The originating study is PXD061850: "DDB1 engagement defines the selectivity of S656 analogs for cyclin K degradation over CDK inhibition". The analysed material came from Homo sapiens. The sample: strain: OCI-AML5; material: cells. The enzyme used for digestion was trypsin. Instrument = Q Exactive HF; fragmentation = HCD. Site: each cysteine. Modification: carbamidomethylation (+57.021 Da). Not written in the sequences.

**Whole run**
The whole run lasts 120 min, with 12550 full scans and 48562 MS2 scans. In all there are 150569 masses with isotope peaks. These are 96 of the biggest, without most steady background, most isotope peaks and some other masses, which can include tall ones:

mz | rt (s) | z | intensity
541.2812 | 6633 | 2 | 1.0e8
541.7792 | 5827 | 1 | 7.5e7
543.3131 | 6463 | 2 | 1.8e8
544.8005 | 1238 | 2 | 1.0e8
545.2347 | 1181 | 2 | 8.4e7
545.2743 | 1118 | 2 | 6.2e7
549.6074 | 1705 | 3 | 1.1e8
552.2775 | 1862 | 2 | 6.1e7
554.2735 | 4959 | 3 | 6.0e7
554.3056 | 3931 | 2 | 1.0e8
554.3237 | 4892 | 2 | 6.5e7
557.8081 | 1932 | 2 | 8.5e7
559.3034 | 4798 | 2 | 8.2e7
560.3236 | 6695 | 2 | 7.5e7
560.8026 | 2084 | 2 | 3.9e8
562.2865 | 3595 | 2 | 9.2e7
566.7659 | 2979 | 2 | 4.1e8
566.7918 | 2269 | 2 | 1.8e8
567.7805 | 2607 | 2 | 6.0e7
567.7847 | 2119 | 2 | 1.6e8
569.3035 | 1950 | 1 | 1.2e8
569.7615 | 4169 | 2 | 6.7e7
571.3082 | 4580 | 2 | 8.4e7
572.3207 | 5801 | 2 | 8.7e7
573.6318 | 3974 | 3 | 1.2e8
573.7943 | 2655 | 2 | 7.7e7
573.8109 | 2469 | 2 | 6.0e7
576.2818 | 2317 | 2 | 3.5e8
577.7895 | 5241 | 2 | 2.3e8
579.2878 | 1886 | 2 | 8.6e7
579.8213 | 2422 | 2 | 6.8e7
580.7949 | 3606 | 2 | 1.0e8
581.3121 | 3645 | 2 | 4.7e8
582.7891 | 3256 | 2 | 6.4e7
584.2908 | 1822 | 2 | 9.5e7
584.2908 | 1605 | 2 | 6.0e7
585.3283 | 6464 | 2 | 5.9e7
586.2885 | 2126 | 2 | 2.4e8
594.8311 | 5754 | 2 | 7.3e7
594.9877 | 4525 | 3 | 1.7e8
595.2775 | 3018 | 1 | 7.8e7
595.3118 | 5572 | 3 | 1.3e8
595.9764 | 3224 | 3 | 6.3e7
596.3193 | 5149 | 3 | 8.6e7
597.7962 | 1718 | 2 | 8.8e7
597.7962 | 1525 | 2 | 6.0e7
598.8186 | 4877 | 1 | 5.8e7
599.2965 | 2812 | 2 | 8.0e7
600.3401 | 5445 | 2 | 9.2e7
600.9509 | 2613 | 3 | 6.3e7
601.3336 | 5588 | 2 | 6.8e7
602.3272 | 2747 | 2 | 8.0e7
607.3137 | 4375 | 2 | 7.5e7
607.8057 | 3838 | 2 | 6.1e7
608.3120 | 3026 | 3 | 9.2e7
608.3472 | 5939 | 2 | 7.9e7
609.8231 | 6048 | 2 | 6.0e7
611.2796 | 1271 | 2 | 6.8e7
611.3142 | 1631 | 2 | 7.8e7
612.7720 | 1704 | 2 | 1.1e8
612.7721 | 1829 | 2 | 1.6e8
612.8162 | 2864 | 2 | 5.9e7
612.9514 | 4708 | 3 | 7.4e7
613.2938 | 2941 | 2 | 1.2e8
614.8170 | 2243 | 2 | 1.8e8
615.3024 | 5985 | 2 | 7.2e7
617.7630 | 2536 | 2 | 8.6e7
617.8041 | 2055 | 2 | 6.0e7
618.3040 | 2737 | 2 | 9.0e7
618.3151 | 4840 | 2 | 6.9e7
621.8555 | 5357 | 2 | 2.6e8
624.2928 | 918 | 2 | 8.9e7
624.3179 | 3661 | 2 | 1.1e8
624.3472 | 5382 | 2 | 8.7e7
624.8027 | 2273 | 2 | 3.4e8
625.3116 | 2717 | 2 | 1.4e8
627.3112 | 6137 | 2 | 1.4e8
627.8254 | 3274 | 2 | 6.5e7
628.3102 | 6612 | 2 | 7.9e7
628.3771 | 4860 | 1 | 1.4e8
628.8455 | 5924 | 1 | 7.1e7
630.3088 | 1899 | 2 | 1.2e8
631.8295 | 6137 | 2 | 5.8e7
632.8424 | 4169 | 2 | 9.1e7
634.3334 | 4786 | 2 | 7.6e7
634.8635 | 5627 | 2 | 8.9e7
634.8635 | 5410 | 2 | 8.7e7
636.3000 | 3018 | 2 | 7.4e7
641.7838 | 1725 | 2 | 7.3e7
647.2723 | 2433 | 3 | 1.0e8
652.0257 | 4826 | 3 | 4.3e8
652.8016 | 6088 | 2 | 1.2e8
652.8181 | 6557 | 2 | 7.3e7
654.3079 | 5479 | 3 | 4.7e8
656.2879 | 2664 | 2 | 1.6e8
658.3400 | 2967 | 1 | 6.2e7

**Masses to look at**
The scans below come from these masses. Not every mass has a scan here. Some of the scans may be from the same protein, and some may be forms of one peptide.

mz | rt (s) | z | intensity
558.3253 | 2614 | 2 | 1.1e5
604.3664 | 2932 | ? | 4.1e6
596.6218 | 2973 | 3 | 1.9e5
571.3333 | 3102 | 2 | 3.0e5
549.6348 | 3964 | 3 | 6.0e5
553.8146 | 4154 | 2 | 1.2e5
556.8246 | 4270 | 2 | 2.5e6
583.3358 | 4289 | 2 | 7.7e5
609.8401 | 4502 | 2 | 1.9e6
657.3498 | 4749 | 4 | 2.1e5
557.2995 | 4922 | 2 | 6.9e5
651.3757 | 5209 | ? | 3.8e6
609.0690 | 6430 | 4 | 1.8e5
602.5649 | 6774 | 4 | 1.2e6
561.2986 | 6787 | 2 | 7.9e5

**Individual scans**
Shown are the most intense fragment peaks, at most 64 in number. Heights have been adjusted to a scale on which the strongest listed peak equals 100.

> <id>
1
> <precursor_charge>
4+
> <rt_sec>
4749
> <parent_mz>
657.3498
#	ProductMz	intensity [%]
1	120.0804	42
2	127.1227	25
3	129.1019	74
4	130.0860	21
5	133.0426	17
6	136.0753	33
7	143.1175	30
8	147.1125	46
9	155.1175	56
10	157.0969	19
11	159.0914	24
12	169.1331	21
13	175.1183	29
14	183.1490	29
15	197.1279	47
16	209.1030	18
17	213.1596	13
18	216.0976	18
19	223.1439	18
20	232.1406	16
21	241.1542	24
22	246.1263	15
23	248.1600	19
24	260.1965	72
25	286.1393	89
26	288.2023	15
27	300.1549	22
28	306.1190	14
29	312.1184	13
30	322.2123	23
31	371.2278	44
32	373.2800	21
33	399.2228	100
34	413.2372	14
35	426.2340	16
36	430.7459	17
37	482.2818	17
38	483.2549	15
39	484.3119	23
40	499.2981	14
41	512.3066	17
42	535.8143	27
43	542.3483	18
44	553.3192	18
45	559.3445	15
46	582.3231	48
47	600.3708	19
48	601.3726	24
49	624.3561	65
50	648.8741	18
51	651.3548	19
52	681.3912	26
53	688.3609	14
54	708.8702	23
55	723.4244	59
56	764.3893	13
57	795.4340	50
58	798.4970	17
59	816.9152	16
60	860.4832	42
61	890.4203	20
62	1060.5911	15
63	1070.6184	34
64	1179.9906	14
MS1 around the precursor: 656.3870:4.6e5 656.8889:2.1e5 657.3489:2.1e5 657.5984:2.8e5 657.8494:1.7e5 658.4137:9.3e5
Match: VPASGLGVNVTSQDGSSPLHVAALHGR [99%]
Source protein: Ankyrin repeat domain-containing protein 27 (ANKRD27, Q96NW4)
Fragment ions:
| m/z | ion |
|---|---|
| 624.36 | y6 |
| 723.42 | y7 |
| 795.43 | b9 |
| 582.32 | b7 |
| 197.13 | b2 |
| 860.48 | y8 |
| 1070.62 | y10 |
| 175.12 | y1 |
| 535.81 | y10++ |
| 681.39 | b8 |
| 708.87 | y14++ |
| 169.13 | a2 |
| 651.35 | y13++ |
| 216.10 | int ASG |
| 553.32 | y5 |
| 482.28 | y4 |
| 430.75 | y8++ |
| 426.23 | int PASGL |
| 232.14 | y2 |
| 483.25 | int PASGLG |
| 764.39 | y15-NH3++ |

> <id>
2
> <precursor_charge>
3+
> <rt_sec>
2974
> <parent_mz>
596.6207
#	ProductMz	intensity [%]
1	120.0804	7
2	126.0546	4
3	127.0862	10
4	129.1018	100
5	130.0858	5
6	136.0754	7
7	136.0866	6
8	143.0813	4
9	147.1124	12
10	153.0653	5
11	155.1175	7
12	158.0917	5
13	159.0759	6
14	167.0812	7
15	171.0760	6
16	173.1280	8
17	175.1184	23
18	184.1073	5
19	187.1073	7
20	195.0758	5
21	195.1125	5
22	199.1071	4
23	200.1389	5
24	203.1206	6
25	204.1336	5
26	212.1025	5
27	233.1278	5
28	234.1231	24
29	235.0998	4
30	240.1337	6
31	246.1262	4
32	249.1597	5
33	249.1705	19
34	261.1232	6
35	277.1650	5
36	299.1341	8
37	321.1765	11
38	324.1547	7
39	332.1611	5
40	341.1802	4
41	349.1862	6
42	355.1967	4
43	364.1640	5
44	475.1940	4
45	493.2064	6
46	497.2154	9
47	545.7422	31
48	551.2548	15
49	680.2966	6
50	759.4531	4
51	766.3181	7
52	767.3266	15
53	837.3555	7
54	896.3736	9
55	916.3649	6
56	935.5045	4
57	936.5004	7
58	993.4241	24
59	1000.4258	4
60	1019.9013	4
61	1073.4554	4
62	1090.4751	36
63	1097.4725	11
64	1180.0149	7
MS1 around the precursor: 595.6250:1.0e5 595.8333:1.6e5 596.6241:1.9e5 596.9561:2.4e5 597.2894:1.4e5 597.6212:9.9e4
Match: [+26.0157]-QGSLSAKPPESEGFGDR [85%]
Source protein: Ankyrin repeat domain-containing protein 27 (ANKRD27, Q96NW4)
Fragment ions:
| m/z | ion |
|---|---|
| 1090.48 | y10 |
| 545.74 | y10++ |
| 993.42 | y9 |
| 175.12 | y1 |
| 551.25 | y5 |
| 767.33 | y7 |
| 127.09 | a1 |
| 896.37 | y8 |
| 497.22 | y9++ |
| 299.13 | b3 |
| 324.15 | int PPE |
| 120.08 | imm F |
| 680.30 | y6 |
| 184.11 | a2 |
| 158.09 | y1-NH3 |
| 212.10 | b2 |
| 195.08 | b2-NH3 |
| 1073.46 | y10-NH3 |
| 341.18 | b7-NH3++ |

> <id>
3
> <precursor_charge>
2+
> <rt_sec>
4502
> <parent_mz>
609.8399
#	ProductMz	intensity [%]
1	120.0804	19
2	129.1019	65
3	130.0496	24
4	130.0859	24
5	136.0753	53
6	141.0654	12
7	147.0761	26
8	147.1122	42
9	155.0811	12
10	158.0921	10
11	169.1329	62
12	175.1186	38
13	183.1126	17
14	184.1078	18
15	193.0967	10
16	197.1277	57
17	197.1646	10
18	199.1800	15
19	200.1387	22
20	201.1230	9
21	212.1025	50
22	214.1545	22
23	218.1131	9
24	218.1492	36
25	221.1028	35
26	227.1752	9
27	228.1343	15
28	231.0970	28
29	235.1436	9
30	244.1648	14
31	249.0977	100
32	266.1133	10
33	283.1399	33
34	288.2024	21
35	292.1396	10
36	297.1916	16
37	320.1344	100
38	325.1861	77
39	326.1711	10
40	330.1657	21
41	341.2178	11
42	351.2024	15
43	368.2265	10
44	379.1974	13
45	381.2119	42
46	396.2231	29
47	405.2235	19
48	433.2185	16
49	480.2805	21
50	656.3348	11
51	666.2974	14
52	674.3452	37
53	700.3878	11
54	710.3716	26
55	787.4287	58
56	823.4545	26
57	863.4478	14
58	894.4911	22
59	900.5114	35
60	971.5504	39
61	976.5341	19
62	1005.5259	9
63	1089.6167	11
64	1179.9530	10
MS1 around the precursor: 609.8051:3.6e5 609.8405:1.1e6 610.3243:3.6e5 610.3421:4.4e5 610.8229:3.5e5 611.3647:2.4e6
Match: [+26.0157]-LGQALTEVYAK [85%]
Source protein: Vigilin (HDLBP, Q00341)
Fragment ions:
| m/z | ion |
|---|---|
| 325.19 | b3 |
| 129.10 | y1-H2O |
| 169.13 | a2 |
| 197.13 | b2 |
| 136.08 | imm Y |
| 147.11 | y1 |
| 381.21 | y3 |
| 218.15 | y2 |
| 396.22 | b4 |
| 710.37 | y6 |
| 823.45 | y7 |
| 130.09 | y1-NH3 |
| 200.14 | y2-H2O |
| 894.49 | y8 |
| 480.28 | y4 |
| 330.17 | int TEV |
| 297.19 | a3 |
| 379.20 | b4-NH3 |
| 368.23 | a4 |
| 1005.53 | y9-NH3 |
| 201.12 | y2-NH3 |

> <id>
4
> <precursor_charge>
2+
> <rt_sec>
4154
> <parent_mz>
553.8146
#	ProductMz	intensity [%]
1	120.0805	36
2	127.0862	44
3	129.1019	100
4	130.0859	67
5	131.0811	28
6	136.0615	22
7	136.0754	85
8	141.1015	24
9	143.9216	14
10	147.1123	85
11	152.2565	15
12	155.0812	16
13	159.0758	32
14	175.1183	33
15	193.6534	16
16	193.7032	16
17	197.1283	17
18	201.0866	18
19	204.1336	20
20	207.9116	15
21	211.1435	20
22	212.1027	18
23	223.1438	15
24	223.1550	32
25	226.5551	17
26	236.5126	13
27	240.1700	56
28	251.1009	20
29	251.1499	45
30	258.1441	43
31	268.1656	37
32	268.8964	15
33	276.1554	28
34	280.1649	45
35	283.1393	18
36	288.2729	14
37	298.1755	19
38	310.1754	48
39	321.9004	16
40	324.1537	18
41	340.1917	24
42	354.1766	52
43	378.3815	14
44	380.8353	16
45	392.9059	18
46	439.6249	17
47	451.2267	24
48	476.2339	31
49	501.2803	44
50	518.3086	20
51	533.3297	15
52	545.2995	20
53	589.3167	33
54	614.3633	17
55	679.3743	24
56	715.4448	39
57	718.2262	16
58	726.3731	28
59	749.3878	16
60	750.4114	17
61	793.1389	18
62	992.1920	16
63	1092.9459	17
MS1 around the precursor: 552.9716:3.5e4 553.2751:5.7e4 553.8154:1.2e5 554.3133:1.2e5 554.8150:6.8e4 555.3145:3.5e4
Match: [+26.0157]-QLLHLAEEK [85%]
Source protein: Vigilin (HDLBP, Q00341)
Fragment ions:
| m/z | ion |
|---|---|
| 129.10 | y1-H2O |
| 147.11 | y1 |
| 130.09 | y1-NH3 |
| 240.17 | a2 |
| 127.09 | a1 |
| 501.28 | b4-NH3 |
| 258.14 | y2-H2O |
| 268.17 | b2 |
| 589.32 | y5 |
| 476.23 | y4 |
| 276.16 | y2 |
| 726.37 | y6 |
| 451.23 | int HLAE |
| 545.30 | prec-NH3++ |
| 518.31 | b4 |
| 614.36 | b5-NH3 |
| 155.08 | b1 |

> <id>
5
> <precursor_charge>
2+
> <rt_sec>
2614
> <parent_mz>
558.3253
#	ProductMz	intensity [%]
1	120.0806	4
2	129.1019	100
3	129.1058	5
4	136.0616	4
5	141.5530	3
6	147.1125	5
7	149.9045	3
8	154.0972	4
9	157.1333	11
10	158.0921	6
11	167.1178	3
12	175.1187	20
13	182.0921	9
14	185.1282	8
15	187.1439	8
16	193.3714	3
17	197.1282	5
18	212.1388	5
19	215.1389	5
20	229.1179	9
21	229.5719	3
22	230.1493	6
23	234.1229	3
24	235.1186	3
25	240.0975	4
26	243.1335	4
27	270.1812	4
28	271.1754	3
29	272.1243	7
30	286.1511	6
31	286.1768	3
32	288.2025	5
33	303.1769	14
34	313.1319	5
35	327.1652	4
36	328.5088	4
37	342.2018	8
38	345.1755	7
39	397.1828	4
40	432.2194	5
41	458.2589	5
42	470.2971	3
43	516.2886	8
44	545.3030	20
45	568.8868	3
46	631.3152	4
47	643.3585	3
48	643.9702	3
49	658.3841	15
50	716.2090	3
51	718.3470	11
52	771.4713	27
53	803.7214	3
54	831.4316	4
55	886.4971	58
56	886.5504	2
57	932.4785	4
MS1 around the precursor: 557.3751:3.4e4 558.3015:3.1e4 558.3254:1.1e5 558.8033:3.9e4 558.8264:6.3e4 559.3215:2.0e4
Match: TKDLIIEQR [99%]
Source protein: Vigilin (HDLBP, Q00341)
Fragment ions:
| m/z | ion |
|---|---|
| 886.50 | y7 |
| 771.47 | y6 |
| 175.12 | y1 |
| 545.30 | y4 |
| 658.38 | y5 |
| 303.18 | y2 |
| 229.12 | int DL |
| 342.20 | int DLI |
| 345.18 | b3 |
| 230.15 | b2 |
| 158.09 | y1-NH3 |
| 286.15 | y2-NH3 |
| 458.26 | b4 |
| 212.14 | b2-H2O |
| 432.22 | y3 |
| 215.14 | int IE-CO |
| 327.17 | b3-H2O |
| 243.13 | int IE |
| 470.30 | int KDLI |
| 286.18 | b5++ |

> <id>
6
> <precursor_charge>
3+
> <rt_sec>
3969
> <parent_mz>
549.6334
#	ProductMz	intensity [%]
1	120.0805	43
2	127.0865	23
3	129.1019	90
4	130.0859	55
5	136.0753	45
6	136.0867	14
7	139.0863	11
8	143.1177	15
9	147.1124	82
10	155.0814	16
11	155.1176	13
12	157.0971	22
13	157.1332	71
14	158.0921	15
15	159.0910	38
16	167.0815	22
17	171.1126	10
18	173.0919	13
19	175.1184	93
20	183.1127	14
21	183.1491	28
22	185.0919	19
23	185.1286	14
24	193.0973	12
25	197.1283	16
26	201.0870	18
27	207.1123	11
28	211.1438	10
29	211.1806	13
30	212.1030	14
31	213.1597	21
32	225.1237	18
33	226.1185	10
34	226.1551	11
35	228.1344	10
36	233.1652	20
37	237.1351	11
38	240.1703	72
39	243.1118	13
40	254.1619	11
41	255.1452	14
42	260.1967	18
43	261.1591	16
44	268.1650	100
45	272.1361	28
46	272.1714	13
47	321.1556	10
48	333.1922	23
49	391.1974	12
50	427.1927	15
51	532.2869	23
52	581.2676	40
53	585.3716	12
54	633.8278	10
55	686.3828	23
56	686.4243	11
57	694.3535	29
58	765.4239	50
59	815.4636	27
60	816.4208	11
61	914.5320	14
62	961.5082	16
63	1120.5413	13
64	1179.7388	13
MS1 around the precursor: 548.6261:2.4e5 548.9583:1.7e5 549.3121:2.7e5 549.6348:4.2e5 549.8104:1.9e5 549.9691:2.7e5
Match: [+26.0157]-IQIPRPDDPSNQIK [40%]
Source protein: Vigilin (HDLBP, Q00341), if the peptide is right
Fragment ions:
| m/z | ion |
|---|---|
| 268.17 | b2 |
| 129.10 | y1-H2O |
| 147.11 | y1 |
| 240.17 | a2 |
| 130.09 | y1-NH3 |
| 581.27 | int PRPDD |
| 694.35 | b12++ |
| 686.38 | y6 |
| 260.20 | y2 |
| 961.51 | b8 |
| 427.19 | int PSNQ |
| 633.83 | y11++ |

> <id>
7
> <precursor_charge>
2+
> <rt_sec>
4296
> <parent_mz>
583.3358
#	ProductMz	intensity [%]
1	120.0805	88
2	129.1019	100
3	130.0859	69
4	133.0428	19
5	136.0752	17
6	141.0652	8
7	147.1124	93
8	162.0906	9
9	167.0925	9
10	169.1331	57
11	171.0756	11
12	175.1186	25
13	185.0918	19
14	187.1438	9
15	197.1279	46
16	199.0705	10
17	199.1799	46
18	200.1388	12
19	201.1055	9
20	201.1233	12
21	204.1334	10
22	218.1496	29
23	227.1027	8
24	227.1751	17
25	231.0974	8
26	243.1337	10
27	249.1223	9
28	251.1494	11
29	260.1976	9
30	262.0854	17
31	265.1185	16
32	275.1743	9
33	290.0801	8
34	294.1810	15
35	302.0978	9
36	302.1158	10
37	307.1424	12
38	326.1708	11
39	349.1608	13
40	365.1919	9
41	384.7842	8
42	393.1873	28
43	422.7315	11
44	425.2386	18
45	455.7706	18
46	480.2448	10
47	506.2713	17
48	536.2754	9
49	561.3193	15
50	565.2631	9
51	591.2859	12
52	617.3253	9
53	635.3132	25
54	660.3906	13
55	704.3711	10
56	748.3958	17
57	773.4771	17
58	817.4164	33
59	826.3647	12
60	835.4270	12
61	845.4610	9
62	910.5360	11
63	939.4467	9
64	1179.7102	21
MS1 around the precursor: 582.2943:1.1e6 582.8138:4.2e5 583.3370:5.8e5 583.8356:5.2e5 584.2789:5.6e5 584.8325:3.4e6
Match: [+26.0157]-TGAHLELSLAK [80%]
Source protein: Vigilin (HDLBP, Q00341), if the peptide is right
Fragment ions:
| m/z | ion |
|---|---|
| 129.10 | y1-H2O |
| 147.11 | y1 |
| 130.09 | y1-NH3 |
| 817.42 | b8-H2O |
| 218.15 | y2 |
| 393.19 | b4 |
| 635.31 | b6 |
| 185.09 | b2 |
| 455.77 | y8++ |
| 748.40 | b7 |
| 773.48 | y7 |
| 506.27 | b5 |
| 660.39 | y6 |
| 201.12 | y2-NH3 |
| 835.43 | b8 |
| 200.14 | y2-H2O |
| 910.54 | y8 |
| 365.19 | a4 |

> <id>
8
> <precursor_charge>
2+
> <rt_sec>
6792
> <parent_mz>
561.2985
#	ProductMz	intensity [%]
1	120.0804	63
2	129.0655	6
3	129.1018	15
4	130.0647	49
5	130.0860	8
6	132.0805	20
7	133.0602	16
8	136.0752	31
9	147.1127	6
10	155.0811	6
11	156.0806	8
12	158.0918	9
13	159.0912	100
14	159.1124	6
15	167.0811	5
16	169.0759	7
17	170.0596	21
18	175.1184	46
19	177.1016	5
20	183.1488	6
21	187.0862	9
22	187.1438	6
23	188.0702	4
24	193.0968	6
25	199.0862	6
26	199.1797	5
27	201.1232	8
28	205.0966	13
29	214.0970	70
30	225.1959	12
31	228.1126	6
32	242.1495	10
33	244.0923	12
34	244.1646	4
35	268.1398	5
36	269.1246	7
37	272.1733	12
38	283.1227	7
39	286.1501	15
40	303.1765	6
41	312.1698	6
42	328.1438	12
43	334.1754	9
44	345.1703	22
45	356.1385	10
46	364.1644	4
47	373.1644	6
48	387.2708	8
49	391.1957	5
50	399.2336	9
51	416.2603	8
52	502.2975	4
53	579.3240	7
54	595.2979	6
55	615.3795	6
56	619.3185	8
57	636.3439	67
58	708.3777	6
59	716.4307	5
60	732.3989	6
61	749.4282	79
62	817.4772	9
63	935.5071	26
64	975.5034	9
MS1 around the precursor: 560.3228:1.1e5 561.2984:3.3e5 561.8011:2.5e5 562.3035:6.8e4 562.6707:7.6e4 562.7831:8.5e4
Match: WWIGYLQR [99%]
Source protein: Inactive ubiquitin thioesterase OTULINL (OTULINL, Q9NUU6)
Fragment ions:
| m/z | ion |
|---|---|
| 159.09 | imm W |
| 749.43 | y6 |
| 636.34 | y5 |
| 175.12 | y1 |
| 136.08 | imm Y |
| 935.51 | y7 |
| 345.17 | a2 |
| 286.15 | y2-NH3 |
| 242.15 | int LQ |
| 334.18 | int IGY |
| 158.09 | y1-NH3 |
| 399.23 | y3-NH3 |
| 416.26 | y3 |
| 619.32 | y5-NH3 |
| 579.32 | y4 |
| 732.40 | y6-NH3 |
| 373.16 | b2 |
| 303.18 | y2 |

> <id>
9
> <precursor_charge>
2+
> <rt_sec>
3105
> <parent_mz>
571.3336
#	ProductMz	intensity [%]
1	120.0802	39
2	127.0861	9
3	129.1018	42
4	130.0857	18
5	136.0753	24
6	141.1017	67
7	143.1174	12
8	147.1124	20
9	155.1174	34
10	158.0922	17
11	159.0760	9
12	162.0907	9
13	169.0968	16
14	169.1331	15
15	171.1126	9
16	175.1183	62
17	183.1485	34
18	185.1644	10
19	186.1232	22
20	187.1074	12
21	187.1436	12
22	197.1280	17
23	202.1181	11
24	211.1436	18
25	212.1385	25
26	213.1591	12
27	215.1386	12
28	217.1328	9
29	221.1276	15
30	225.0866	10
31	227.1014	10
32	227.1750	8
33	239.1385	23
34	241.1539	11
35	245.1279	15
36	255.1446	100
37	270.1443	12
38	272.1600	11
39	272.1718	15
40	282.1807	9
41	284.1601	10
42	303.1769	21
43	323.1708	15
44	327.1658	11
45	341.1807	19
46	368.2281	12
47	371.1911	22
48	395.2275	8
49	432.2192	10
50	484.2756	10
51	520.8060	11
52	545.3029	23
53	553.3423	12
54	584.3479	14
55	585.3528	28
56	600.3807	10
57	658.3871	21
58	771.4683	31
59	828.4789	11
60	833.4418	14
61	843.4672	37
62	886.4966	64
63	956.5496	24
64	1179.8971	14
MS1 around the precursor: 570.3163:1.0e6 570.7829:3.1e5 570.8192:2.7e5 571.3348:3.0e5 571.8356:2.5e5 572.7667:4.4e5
Compared with scan 5, this peptide measures about 26.02 Da heavier. Recurring here: that scan's y1, y2, y3, y4, y5, y6 and y7. Shifted by that mass: scan 5's b3 to 371.19, b4 to 484.28.
Match: [+26.0157]-TKDLIIEQR [80%]
Source protein: Vigilin (HDLBP, Q00341), if the peptide is right
Fragment ions:
| m/z | ion |
|---|---|
| 886.50 | y7 |
| 175.12 | y1 |
| 771.47 | y6 |
| 239.14 | b2-NH3 |
| 545.30 | y4 |
| 371.19 | b3 |
| 658.39 | y5 |
| 303.18 | y2 |
| 158.09 | y1-NH3 |
| 484.28 | b4 |
| 432.22 | y3 |

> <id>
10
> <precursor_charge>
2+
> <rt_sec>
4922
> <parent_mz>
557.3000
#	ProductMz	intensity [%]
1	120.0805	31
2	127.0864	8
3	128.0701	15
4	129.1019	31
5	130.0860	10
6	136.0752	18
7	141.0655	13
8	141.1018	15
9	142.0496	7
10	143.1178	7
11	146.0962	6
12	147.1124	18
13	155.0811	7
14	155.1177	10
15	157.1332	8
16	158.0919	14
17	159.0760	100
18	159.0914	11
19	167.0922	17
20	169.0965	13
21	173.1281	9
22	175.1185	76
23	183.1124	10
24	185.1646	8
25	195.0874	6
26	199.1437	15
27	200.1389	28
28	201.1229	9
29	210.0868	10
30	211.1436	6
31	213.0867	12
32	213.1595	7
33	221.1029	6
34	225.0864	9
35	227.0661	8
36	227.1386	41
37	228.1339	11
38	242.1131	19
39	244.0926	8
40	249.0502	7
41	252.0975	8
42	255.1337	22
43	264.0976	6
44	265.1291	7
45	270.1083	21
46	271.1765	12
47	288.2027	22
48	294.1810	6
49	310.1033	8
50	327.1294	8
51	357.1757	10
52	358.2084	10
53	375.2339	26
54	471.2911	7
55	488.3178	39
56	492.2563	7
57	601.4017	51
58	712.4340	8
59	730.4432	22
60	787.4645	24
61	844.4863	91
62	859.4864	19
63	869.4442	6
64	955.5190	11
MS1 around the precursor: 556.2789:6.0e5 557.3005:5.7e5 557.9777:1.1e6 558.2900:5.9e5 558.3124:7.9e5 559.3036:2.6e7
Match: [+26.0157]-DQGGELLSLR [90%]
Source protein: Histidine--tRNA ligase, cytoplasmic (HARS1, P12081) (or a close relative)
Fragment ions:
| m/z | ion |
|---|---|
| 844.49 | y8 |
| 175.12 | y1 |
| 601.40 | y5 |
| 488.32 | y4 |
| 375.23 | y3 |
| 787.46 | y7 |
| 730.44 | y6 |
| 288.20 | y2 |
| 270.11 | b2 |
| 242.11 | a2 |
| 158.09 | y1-NH3 |
| 271.18 | y2-NH3 |
| 955.52 | y9-NH3 |
| 183.11 | int LS-H2O |
| 358.21 | y3-NH3 |
| 357.18 | int GGEL |
| 201.12 | int LS |
| 173.13 | int LS-CO |
| 252.10 | b2-H2O |
| 712.43 | y6-H2O |
| 327.13 | b3 |
| 244.09 | int GGE |
| 310.10 | b3-NH3 |
| 142.05 | b1 |
| 471.29 | y4-NH3 |

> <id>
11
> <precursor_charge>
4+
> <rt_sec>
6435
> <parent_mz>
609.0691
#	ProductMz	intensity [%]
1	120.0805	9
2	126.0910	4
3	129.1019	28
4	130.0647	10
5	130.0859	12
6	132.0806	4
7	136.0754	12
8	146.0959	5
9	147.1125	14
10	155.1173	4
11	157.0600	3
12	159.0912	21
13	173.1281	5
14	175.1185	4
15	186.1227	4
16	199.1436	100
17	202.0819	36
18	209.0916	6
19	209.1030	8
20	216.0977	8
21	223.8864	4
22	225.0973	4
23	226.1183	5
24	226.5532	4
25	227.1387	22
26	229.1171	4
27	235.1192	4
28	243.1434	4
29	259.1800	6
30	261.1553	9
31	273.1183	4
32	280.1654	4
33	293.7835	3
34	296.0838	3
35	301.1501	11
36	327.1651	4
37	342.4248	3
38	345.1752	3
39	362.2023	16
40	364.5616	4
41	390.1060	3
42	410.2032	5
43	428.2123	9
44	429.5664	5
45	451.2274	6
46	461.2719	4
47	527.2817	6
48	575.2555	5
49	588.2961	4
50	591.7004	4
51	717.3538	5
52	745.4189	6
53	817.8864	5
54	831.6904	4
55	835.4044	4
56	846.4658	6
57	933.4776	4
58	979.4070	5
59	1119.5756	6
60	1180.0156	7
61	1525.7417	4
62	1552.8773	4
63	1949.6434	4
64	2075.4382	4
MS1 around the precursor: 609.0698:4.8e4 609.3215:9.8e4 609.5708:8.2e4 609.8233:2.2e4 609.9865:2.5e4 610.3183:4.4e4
Match: [+26.0157]-SLSNVIAHEISHSWTGNLVTNK [35%]
Source protein: Leukotriene A-4 hydrolase (LTA4H, P09960), if the peptide is right
Fragment ions:
| m/z | ion |
|---|---|
| 199.14 | a2 |
| 202.08 | int SN |
| 129.10 | y1-H2O |
| 227.14 | b2 |
| 159.09 | imm W |
| 362.20 | y3 |
| 147.11 | y1 |
| 130.09 | y1-NH3 |
| 301.15 | int SNV |
| 261.16 | y2 |
| 428.21 | b4 |
| 209.10 | int AH |
| 216.10 | int TN |
| 527.28 | b5 |
| 1119.58 | y10 |
| 846.47 | y8 |
| 451.23 | int IAHE |
| 745.42 | y7 |
| 410.20 | b4-H2O |
| 461.27 | y4 |
| 273.12 | int TGN |
| 243.14 | y2-H2O |
| 225.10 | int SH |
| 345.18 | y3-NH3 |

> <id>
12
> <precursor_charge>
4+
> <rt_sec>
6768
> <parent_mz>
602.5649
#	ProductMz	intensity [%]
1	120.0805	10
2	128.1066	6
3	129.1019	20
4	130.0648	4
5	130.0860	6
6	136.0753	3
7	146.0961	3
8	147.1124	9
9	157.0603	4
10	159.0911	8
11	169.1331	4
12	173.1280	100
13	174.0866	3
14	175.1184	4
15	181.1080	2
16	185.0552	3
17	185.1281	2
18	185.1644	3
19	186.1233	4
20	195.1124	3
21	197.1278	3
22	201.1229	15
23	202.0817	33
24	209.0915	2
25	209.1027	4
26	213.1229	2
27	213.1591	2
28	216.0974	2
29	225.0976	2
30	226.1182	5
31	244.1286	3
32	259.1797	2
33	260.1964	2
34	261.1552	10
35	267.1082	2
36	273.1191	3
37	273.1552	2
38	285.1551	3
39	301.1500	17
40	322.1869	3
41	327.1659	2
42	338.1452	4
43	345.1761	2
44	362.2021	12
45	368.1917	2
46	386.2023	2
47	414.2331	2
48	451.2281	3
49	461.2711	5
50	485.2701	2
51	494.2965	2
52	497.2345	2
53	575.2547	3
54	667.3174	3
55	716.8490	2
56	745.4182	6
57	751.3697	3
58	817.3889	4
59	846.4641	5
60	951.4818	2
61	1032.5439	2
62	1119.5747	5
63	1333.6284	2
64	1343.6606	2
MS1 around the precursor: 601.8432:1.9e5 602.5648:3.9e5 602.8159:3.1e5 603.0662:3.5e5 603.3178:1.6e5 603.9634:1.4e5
Match: SLSNVIAHEISHSWTGNLVTNK [99%]
Source protein: Leukotriene A-4 hydrolase (LTA4H, P09960)
Fragment ions:
| m/z | ion |
|---|---|
| 173.13 | a2 |
| 202.08 | int SN |
| 129.10 | y1-H2O |
| 301.15 | int SNV |
| 201.12 | b2 |
| 362.20 | y3 |
| 261.16 | y2 |
| 147.11 | y1 |
| 159.09 | imm W |
| 130.09 | y1-NH3 |
| 745.42 | y7 |
| 846.46 | y8 |
| 461.27 | y4 |
| 1119.57 | y10 |
| 209.10 | int AH |
| 338.15 | int AHE |
| 451.23 | int IAHE |
| 185.16 | int VI-CO |
| 244.13 | y2-NH3 |
| 322.19 | int IAH |
| 273.12 | int TGN |
| 174.09 | int SN-CO |
| 285.16 | int GNL |
| 951.48 | b9 |
| 213.16 | int VI |
| 414.23 | int LSNV |
| 267.11 | int HE |
| 1343.66 | y12 |
| 216.10 | int TN |
| 345.18 | y3-NH3 |
| 225.10 | int SH |
| 386.20 | int TGNL |
| 1032.54 | y9 |
| 185.13 | int IA |
| 181.11 | int AH-CO |

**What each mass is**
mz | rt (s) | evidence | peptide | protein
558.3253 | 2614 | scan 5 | TKDLIIEQR | HDLBP
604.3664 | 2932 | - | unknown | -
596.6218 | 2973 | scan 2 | [+26.0157]-QGSLSAKPPESEGFGDR | ANKRD27
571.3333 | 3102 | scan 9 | [+26.0157]-TKDLIIEQR (uncertain) | HDLBP, if the peptide is right
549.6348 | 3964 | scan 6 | [+26.0157]-IQIPRPDDPSNQIK (only a guess) | HDLBP, if the peptide is right
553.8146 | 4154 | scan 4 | [+26.0157]-QLLHLAEEK | HDLBP
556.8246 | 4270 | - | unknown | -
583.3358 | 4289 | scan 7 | [+26.0157]-TGAHLELSLAK (uncertain) | HDLBP, if the peptide is right
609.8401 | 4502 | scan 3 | [+26.0157]-LGQALTEVYAK | HDLBP
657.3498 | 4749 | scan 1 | VPASGLGVNVTSQDGSSPLHVAALHGR | ANKRD27
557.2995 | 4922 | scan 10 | [+26.0157]-DQGGELLSLR | HARS1 (or a close relative)
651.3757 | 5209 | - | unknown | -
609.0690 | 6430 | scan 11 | [+26.0157]-SLSNVIAHEISHSWTGNLVTNK (only a guess) | LTA4H, if the peptide is right
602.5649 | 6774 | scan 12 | SLSNVIAHEISHSWTGNLVTNK | LTA4H
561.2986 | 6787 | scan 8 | WWIGYLQR | OTULINL

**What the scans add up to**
- Scans 1 and 2: 2 peptides of Ankyrin repeat domain-containing protein 27 (ANKRD27, Q96NW4). These scans cover residues 364-380 and 730-756 of its 1050 residues.
- Scans 3, 4 and 5: 3 peptides of Vigilin (HDLBP, Q00341). These scans cover residues 350-360, 509-517 and 715-723 of its 1268 residues. Scans 6, 7 and 9 may belong here too.